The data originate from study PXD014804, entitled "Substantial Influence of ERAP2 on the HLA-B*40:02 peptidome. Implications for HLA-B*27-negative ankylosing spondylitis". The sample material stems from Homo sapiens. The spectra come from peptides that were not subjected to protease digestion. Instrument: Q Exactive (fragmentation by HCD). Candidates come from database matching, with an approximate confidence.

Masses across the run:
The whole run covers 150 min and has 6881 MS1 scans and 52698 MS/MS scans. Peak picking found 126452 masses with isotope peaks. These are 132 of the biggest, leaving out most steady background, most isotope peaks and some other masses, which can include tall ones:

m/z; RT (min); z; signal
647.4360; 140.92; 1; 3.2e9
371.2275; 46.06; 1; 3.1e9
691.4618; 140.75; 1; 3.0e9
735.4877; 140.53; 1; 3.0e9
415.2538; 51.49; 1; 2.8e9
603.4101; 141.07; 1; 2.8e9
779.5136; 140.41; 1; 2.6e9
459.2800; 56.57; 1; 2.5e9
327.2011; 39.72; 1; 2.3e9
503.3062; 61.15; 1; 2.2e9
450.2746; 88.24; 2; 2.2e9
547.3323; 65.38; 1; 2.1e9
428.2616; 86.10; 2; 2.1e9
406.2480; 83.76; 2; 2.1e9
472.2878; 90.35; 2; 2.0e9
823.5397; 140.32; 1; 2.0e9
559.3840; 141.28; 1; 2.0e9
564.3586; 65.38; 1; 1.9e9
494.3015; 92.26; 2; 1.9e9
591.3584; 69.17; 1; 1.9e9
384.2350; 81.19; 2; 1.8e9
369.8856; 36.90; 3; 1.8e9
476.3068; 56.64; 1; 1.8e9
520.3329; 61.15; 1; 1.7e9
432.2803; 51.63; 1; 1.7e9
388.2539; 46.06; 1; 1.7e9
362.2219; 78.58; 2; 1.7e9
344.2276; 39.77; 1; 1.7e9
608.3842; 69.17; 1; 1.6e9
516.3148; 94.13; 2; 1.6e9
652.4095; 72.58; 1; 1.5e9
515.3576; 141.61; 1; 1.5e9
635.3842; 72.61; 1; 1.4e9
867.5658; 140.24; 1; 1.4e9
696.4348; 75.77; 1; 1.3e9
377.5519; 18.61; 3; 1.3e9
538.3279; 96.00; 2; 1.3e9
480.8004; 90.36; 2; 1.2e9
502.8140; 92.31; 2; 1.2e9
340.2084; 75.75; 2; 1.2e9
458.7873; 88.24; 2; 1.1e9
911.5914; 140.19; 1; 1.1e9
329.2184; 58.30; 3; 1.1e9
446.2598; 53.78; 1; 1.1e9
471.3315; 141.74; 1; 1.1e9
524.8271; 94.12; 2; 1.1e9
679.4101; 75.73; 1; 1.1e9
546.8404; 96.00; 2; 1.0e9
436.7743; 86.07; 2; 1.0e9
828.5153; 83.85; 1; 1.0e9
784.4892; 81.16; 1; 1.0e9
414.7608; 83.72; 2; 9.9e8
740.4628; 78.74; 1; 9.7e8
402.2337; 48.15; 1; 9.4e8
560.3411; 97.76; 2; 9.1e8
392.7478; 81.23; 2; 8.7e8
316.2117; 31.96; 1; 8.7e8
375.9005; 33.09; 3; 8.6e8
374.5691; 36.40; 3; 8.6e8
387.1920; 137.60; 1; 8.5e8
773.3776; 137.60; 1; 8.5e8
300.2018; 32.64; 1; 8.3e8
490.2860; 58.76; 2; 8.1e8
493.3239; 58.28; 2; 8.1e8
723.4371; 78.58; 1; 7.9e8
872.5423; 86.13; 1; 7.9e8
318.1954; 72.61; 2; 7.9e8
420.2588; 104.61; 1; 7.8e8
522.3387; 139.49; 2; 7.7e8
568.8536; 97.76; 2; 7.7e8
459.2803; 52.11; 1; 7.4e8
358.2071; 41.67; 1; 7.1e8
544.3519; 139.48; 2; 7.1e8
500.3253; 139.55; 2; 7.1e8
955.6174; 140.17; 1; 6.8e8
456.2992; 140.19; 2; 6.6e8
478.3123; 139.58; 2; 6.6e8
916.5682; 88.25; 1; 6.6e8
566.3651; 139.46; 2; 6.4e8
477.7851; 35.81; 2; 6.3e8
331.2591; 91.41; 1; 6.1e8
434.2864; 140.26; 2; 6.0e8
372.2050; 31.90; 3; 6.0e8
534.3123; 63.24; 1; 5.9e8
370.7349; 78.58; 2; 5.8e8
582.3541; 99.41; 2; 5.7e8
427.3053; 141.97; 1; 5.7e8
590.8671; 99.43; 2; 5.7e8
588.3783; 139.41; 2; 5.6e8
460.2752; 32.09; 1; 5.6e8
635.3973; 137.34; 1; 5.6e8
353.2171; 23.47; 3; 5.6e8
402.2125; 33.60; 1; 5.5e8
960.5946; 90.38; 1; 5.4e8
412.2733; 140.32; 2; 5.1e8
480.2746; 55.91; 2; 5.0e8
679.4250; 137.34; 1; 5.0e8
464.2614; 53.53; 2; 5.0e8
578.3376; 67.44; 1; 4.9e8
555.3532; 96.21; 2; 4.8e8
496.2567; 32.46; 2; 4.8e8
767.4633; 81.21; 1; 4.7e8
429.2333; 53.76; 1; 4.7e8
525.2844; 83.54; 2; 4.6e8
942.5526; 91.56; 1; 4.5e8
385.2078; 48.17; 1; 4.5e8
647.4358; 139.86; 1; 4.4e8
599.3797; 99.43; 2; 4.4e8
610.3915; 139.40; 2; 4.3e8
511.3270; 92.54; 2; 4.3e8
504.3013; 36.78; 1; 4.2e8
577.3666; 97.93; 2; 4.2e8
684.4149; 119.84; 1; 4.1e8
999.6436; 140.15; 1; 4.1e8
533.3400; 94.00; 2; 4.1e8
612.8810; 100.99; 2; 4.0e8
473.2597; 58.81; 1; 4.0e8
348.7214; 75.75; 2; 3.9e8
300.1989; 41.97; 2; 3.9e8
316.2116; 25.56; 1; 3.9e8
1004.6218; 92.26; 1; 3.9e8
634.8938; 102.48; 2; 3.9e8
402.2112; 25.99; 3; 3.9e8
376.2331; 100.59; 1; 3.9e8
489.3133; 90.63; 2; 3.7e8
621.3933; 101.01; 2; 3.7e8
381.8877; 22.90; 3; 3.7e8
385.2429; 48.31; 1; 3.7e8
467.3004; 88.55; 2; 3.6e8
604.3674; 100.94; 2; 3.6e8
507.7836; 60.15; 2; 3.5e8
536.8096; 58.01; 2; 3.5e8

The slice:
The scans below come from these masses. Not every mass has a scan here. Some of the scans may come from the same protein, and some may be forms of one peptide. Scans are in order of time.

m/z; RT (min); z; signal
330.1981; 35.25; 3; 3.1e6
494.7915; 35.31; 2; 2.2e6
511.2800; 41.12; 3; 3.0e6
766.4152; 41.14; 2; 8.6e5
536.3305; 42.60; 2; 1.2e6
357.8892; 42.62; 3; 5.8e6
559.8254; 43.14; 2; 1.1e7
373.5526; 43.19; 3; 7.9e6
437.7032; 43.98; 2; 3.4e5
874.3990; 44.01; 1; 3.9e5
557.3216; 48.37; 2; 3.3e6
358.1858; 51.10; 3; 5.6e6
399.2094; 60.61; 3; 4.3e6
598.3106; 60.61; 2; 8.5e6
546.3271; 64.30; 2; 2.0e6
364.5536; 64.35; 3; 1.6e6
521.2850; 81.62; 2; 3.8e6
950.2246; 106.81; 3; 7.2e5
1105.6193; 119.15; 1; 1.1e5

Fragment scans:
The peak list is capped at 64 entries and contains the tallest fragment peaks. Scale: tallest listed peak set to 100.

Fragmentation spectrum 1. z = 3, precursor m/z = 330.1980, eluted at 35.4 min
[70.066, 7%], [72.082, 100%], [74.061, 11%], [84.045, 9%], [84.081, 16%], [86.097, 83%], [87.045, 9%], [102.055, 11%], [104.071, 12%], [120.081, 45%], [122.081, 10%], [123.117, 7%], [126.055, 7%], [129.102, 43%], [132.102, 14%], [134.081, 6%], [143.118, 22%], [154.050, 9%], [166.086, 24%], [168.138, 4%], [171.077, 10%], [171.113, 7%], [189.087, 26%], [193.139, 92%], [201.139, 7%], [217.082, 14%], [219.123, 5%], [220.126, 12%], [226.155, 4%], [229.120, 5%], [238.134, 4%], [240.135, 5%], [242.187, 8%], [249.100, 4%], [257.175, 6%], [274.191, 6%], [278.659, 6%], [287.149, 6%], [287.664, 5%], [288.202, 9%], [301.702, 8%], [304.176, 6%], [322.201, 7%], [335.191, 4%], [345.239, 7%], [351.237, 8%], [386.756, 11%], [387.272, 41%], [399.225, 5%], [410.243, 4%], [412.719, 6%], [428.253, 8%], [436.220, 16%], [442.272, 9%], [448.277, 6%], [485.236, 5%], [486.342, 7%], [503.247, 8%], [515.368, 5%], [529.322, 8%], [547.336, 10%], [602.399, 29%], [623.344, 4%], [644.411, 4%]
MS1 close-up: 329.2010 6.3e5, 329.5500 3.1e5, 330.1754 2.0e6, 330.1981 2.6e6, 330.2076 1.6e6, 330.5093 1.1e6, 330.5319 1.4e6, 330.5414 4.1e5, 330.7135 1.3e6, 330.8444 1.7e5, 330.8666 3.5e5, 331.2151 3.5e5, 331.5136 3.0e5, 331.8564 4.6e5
Proposed sequence: SEAVSVRKL (confident)
From: cAMP-dependent protein kinase inhibitor gamma (PKIG, Q9Y2B9)
What each peak is:
  132.102 y1
  515.368 y4
  602.399 y5
  301.702 y5^2
  351.237 y6^2
  386.756 y7^2
  217.082 b2
  242.187 y2-18
  442.272 y8-18^2
  189.087 a2
  72.082 immonium V
  84.045 immonium E-18
  84.081 immonium K-17
  86.097 immonium L/I
  102.055 immonium E

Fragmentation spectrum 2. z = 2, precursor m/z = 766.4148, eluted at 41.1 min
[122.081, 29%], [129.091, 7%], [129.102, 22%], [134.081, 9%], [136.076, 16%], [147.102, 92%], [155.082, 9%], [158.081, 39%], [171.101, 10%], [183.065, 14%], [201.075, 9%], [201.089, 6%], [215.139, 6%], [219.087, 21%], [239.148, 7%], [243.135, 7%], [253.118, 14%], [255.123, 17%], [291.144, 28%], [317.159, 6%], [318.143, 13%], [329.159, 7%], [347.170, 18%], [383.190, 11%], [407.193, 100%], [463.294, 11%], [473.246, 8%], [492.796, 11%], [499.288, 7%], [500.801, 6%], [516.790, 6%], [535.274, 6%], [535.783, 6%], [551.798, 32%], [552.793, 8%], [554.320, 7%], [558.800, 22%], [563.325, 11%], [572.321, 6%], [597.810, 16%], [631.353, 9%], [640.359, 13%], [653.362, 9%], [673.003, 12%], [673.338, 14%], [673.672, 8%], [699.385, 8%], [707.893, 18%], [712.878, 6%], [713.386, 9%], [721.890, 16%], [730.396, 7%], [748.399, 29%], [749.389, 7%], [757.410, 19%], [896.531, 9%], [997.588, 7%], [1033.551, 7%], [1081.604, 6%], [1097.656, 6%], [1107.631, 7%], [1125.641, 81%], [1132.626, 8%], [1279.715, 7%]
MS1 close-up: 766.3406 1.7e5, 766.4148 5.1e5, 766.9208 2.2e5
Proposed sequence: EAAKVRIQTQPGYA (confident)
From: Solute carrier family 25 member 3 (SLC25A3, Q00325)
What each peak is:
  253.118 y2
  407.193 y4
  1033.551 y9
  1132.626 y10
  201.089 b2
  499.288 b5
  896.531 b8
  997.588 b9
  1125.641 b10
  563.325 b10^2
  1279.715 b12
  640.359 b12^2
  721.890 b13^2
  383.190 b4-17
  1107.631 b10-18
  554.320 b10-18^2
  631.353 b12-18^2
  712.878 b13-18^2
  713.386 b13-17^2
  757.410 prec-18^2
  318.143 int. PGY
  136.076 immonium Y

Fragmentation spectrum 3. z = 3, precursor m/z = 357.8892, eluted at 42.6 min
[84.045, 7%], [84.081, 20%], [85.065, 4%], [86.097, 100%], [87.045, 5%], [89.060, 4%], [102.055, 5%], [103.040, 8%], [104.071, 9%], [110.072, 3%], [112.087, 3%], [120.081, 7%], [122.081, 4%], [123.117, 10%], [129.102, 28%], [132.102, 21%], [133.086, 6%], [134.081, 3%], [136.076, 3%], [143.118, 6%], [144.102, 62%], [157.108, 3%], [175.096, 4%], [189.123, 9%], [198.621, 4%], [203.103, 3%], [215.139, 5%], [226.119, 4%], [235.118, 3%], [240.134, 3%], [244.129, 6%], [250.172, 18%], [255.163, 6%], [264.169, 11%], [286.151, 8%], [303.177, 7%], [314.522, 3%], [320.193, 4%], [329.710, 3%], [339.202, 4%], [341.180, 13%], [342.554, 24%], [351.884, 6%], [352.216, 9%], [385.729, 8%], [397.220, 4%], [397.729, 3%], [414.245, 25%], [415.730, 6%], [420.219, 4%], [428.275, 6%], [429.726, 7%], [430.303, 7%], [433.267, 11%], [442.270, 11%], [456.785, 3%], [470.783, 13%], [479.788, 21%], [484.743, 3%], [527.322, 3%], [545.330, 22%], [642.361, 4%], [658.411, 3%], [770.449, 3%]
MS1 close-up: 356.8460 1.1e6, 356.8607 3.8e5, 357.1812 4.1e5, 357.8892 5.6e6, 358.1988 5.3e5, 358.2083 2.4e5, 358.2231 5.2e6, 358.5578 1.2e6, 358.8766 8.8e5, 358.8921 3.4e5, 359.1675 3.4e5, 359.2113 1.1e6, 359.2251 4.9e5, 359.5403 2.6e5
Proposed sequence: REKLDKIGL (confident)
From: Transcription factor AP-2-alpha (TFAP2A, P05549) (or a close relative)
What each peak is:
  132.102 y1
  189.123 y2
  430.303 y4
  545.330 y5
  658.411 y6
  329.710 y6^2
  286.151 b2
  414.245 b3
  527.322 b4
  264.169 b4^2
  642.361 b5
  770.449 b6
  385.729 b6^2
  442.270 b7^2
  470.783 b8^2
  397.220 b3-17
  198.621 b3-18^2
  255.163 b4-18^2
  433.267 b7-18^2
  351.884 prec-18^3
  352.216 prec-17^3
  244.129 int. DK
  84.045 immonium E-18
  84.081 immonium K-17
  86.097 immonium L/I
  102.055 immonium E
  112.087 immonium R-17

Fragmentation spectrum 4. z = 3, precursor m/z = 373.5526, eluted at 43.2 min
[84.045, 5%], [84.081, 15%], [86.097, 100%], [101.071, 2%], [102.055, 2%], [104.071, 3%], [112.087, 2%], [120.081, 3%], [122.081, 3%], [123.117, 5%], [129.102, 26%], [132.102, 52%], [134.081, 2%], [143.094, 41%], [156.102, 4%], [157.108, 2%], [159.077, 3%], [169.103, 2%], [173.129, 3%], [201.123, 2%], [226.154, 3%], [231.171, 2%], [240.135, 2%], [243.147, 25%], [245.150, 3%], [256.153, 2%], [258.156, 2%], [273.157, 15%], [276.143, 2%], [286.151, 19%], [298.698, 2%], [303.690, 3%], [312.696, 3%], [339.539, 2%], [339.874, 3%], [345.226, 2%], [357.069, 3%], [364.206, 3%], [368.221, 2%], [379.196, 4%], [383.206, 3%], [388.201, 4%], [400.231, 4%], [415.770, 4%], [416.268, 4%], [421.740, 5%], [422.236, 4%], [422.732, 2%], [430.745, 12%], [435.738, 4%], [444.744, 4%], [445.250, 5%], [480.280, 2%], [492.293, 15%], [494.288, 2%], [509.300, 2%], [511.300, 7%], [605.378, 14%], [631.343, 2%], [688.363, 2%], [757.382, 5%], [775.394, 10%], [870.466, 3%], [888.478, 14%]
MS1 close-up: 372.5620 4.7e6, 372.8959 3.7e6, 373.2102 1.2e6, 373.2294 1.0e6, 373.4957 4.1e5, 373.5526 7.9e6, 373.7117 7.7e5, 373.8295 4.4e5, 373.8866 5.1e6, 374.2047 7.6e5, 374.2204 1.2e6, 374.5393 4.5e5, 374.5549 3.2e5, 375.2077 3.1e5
Proposed sequence: KEKGSSASLVL (probable)
From: Solute carrier family 25 member 3 (SLC25A3, Q00325)
What each peak is:
  132.102 y1
  231.171 y2
  688.363 b7
  775.394 b8
  388.201 b8^2
  888.478 b9
  444.744 b9^2
  240.135 b2-18
  757.382 b8-18
  379.196 b8-18^2
  870.466 b9-18
  435.738 b9-18^2
  159.077 int. SA
  173.129 int. SL-28
  201.123 int. SL
  273.157 int. KGS
  84.045 immonium E-18
  84.081 immonium K-17
  86.097 immonium L/I
  102.055 immonium E
  445.250 b9^2 13C
Likely interfering peptide: REPKLFRAV, 3+, precursor 372.56. Ions: b2 286.151, y3 345.226, b3 383.206, y4 492.293, b4 511.300, y5 605.378

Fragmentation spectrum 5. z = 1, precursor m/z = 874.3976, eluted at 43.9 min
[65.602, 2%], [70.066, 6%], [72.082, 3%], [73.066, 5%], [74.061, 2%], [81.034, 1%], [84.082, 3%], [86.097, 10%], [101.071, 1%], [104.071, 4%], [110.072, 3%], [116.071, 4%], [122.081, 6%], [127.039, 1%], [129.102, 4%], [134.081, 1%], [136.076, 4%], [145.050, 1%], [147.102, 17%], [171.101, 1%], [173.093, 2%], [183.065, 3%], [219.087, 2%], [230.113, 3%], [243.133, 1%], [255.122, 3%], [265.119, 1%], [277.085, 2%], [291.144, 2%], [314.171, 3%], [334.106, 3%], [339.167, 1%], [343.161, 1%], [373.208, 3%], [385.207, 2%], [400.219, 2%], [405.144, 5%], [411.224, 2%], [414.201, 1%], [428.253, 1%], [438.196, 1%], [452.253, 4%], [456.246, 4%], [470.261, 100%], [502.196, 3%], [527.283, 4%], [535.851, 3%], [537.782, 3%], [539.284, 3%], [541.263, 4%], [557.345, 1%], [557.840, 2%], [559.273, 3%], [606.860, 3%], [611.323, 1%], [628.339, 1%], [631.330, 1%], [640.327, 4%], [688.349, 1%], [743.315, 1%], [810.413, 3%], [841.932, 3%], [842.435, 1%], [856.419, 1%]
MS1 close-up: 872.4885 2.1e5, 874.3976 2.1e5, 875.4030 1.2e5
Proposed sequence: M[Oxidation]EGAPPGSL (confident)
From: Glycoprotein integral membrane protein 1 (GINM1, Q9NU53)
What each peak is:
  373.208 y4
  470.261 y5
  277.085 b2
  334.106 b3
  405.144 b4
  502.196 b5
  452.253 y5-18
  438.196 b5-64
  339.167 int. PPGS
  70.066 immonium P
  86.097 immonium L/I

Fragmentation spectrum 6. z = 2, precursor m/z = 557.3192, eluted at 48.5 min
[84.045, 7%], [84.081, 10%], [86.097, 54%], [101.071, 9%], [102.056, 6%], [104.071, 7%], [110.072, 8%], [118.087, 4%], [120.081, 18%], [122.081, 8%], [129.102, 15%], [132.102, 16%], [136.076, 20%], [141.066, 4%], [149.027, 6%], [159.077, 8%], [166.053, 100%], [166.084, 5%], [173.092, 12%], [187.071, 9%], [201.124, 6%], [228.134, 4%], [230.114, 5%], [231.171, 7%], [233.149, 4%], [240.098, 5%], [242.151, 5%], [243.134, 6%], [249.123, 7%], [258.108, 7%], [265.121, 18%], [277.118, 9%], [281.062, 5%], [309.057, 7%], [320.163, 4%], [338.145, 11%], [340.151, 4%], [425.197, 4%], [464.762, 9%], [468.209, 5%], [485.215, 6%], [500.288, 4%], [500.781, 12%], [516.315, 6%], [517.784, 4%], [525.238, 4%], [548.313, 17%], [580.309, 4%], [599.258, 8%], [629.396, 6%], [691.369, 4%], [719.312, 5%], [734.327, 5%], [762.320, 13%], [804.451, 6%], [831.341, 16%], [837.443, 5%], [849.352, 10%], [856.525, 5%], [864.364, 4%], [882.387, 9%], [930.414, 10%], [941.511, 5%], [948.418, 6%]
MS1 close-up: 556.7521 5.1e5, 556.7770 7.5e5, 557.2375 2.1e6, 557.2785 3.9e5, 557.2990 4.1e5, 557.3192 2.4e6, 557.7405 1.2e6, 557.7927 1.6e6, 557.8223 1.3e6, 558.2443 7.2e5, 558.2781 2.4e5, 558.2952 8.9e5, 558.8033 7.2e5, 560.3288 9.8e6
Proposed sequence: QEVQLKQQL (confident)
From: Gamma-taxilin (TXLNG, Q9NUQ3)
What each peak is:
  132.102 y1
  516.315 y4
  629.396 y5
  856.525 y7
  258.108 b2
  242.151 y2-18
  243.134 y2-17
  240.098 b2-18
  340.151 b3-17
  468.209 b4-17
  580.309 b5-18
  837.443 b7-17
  101.071 a1
  230.114 a2
  548.313 prec-18^2
  84.045 immonium E-18
  84.081 immonium K-17
  86.097 immonium L/I
  102.056 immonium E

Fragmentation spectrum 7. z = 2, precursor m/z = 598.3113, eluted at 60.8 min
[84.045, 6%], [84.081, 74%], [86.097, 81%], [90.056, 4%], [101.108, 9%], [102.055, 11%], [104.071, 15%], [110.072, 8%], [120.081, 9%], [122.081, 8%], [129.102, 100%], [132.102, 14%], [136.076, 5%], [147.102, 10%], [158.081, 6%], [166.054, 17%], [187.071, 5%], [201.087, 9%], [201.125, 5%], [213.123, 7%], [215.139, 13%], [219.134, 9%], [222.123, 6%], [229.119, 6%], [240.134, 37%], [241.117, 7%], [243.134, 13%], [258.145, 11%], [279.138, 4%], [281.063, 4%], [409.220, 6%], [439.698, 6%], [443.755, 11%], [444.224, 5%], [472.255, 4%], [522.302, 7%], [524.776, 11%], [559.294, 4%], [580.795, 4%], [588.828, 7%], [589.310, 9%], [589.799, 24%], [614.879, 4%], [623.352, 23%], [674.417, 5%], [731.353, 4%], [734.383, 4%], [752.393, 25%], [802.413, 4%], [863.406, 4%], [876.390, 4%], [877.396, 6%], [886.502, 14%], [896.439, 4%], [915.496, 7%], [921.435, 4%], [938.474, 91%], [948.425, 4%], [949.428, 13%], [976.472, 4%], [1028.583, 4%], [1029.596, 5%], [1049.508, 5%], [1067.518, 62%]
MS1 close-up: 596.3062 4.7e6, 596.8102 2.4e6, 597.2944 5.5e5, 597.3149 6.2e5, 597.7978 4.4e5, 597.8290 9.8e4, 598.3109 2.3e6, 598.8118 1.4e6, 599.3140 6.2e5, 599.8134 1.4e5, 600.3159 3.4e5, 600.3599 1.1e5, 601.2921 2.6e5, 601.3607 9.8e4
Proposed sequence: KEWETIRSF (confident)
From: L-aminoadipate-semialdehyde dehydrogenase-phosphopantetheinyl transferase (AASDHPPT, Q9NRN7)
What each peak is:
  409.220 y3
  522.302 y4
  623.352 y5
  752.393 y6
  938.474 y7
  1067.518 y8
  258.145 b2
  444.224 b3
  472.255 b7^2
  734.383 y6-18
  1049.508 y8-18
  240.134 b2-18
  241.117 b2-17
  101.108 a1
  589.310 prec-18^2
  589.799 prec-17^2
  215.139 int. TI
  84.045 immonium E-18
  84.081 immonium K-17
  86.097 immonium L/I
  102.055 immonium E
  120.081 immonium F

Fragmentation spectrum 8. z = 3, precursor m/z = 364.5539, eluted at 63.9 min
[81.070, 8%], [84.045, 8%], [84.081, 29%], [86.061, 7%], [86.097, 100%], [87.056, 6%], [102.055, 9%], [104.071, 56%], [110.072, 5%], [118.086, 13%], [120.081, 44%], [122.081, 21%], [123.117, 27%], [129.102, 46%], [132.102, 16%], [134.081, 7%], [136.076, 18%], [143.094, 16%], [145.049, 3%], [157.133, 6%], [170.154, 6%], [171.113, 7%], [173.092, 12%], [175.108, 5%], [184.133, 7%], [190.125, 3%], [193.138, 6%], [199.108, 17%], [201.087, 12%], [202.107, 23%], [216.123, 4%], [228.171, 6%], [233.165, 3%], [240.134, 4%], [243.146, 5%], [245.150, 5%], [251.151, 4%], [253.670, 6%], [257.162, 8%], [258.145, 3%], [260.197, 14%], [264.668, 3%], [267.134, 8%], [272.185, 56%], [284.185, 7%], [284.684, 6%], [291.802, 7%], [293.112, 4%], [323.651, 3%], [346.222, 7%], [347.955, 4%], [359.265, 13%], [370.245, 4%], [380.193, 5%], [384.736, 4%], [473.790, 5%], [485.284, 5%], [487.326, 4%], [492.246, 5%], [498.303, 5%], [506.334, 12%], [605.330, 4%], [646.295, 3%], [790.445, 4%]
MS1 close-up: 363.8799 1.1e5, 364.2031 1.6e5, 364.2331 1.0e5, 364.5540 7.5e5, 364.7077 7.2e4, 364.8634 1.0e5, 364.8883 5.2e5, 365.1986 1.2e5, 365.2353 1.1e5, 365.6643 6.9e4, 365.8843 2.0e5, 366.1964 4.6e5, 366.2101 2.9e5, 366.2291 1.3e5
Proposed sequence: KESFIKAIGV (confident)
From: L-aminoadipate-semialdehyde dehydrogenase-phosphopantetheinyl transferase (AASDHPPT, Q9NRN7)
What each peak is:
  118.086 y1
  175.108 y2
  487.326 y5
  258.145 b2
  173.092 b3^2
  492.246 b4
  605.330 b5
  240.134 b2-18
  370.245 int. KAIG
  84.045 immonium E-18
  84.081 immonium K-17
  86.097 immonium L/I
  102.055 immonium E
  120.081 immonium F

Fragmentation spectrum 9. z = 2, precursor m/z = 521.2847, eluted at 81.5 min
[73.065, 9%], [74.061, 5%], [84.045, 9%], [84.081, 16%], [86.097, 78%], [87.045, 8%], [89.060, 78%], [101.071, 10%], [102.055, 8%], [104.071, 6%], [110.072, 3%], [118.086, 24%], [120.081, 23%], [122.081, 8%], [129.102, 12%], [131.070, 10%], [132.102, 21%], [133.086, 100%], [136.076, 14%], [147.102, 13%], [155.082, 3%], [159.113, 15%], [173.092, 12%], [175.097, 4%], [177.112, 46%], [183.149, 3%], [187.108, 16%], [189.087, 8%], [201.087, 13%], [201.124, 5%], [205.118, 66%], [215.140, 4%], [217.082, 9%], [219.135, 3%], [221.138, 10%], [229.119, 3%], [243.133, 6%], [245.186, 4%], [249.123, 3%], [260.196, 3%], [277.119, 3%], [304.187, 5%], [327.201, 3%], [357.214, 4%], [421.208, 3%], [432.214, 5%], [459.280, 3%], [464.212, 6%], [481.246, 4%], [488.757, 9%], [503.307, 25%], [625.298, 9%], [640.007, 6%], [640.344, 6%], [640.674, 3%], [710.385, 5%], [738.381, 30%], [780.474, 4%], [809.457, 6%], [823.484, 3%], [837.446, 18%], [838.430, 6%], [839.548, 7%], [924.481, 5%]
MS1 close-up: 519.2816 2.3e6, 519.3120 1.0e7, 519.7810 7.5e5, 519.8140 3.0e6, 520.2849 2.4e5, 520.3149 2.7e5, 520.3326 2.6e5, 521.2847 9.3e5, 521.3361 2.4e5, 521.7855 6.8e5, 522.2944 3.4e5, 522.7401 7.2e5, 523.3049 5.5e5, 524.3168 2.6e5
Proposed sequence: KEYFGIVSV (confident)
From: Glycoprotein integral membrane protein 1 (GINM1, Q9NU53)
What each peak is:
  118.086 y1
  205.118 y2
  304.187 y3
  421.208 b3
  625.298 b5
  738.381 b6
  837.446 b7
  924.481 b8
  187.108 y2-18
  710.385 a6
  809.457 a7
  357.214 int. GIVS
  481.246 int. YFGI
  84.045 immonium E-18
  84.081 immonium K-17
  86.097 immonium L/I
  102.055 immonium E
  120.081 immonium F
  136.076 immonium Y

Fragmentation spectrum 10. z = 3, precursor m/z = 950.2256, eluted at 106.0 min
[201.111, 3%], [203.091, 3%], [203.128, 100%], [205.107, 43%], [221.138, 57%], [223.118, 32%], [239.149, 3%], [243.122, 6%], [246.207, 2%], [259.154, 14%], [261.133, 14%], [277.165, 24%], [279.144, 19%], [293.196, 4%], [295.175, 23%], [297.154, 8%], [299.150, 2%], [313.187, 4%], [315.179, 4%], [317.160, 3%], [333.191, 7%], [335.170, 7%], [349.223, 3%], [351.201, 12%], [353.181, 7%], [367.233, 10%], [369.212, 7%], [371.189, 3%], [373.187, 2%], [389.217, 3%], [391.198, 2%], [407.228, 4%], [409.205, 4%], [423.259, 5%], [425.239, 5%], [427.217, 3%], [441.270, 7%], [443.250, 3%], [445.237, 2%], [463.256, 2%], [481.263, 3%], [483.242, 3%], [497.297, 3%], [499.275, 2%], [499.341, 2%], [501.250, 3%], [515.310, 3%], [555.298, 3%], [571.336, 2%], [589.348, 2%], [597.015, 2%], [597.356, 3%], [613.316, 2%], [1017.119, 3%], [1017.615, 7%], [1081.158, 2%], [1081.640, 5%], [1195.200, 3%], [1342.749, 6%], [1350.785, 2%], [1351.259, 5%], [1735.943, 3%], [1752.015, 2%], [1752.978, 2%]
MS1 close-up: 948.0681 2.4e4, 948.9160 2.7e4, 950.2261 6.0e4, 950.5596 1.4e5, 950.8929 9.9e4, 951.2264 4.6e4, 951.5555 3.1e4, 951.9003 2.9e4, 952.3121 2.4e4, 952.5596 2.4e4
Proposed sequence: not identified

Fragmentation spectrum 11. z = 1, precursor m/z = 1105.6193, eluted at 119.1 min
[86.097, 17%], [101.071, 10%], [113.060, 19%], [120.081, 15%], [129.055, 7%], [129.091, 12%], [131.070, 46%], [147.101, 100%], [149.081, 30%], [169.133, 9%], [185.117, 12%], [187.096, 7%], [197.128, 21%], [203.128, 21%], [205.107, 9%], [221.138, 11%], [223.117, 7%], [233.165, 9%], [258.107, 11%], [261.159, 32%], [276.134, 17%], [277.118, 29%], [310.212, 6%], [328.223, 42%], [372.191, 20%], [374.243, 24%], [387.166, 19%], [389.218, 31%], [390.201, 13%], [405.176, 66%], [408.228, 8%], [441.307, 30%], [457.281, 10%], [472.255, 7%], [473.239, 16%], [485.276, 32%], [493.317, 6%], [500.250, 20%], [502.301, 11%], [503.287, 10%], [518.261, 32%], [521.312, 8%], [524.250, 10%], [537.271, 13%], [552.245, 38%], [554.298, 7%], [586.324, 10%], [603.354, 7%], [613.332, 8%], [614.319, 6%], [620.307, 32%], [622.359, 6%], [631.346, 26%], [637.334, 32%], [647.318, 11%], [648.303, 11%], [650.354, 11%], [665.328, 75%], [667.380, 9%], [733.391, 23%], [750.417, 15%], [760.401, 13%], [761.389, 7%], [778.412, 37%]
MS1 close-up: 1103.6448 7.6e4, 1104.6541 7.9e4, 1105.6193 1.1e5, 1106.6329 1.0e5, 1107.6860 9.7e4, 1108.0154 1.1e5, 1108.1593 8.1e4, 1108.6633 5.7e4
Proposed sequence: FEQFLLPVI (probable)
From: MORF4 family-associated protein 1-like 1 (MRFAP1L1, Q96HT8) (or a close relative)
What each peak is:
  328.223 y3
  441.307 y4
  277.118 b2
  405.176 b3
  552.245 b4
  665.328 b5
  778.412 b6
  310.212 y3-18
  647.318 b5-18
  648.303 b5-17
  760.401 b6-18
  761.389 b6-17
  524.250 a4
  637.334 a5
  750.417 a6
  374.243 int. FLL
  389.218 int. QFL
  502.301 int. QFLL
  518.261 int. EQFL
  86.097 immonium L/I
  101.071 immonium Q
  120.081 immonium F

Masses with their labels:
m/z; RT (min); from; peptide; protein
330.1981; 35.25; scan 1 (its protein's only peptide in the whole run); SEAVSVRKL; PKIG (rests on one peptide)
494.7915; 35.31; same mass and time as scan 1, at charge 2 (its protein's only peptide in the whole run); SEAVSVRKL; PKIG (rests on one peptide)
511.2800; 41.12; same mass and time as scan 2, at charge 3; EAAKVRIQTQPGYA; SLC25A3
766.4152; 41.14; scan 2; EAAKVRIQTQPGYA; SLC25A3
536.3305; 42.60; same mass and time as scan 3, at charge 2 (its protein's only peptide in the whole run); REKLDKIGL; TFAP2A (or a close relative) (rests on one peptide)
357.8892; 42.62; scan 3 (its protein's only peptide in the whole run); REKLDKIGL; TFAP2A (or a close relative) (rests on one peptide)
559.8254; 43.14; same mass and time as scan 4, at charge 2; KEKGSSASLVL; SLC25A3
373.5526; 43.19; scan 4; KEKGSSASLVL; SLC25A3
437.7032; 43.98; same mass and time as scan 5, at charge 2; M[Oxidation]EGAPPGSL; GINM1
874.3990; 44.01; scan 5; M[Oxidation]EGAPPGSL; GINM1
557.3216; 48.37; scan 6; QEVQLKQQL; TXLNG
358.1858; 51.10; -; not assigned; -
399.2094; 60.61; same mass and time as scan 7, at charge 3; KEWETIRSF; AASDHPPT
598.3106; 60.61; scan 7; KEWETIRSF; AASDHPPT
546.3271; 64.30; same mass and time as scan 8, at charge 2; KESFIKAIGV; AASDHPPT
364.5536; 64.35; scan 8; KESFIKAIGV; AASDHPPT
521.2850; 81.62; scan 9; KEYFGIVSV; GINM1
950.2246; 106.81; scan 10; not assigned; -
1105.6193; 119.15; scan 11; FEQFLLPVI; MRFAP1L1 (or a close relative)

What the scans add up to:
- Scans 2 and 4: 2 peptides of Solute carrier family 25 member 3 (SLC25A3, Q00325). These scans cover residues 184-197 and 293-303 of its 362 residues.
- Scans 5 and 9: 2 peptides of Glycoprotein integral membrane protein 1 (GINM1, Q9NU53). These scans cover residues 1-9 and 104-112 of its 330 residues.
- Scans 7 and 8: 2 peptides of L-aminoadipate-semialdehyde dehydrogenase-phosphopantetheinyl transferase (AASDHPPT, Q9NRN7). These scans cover residues 155-163 and 180-189 of its 309 residues.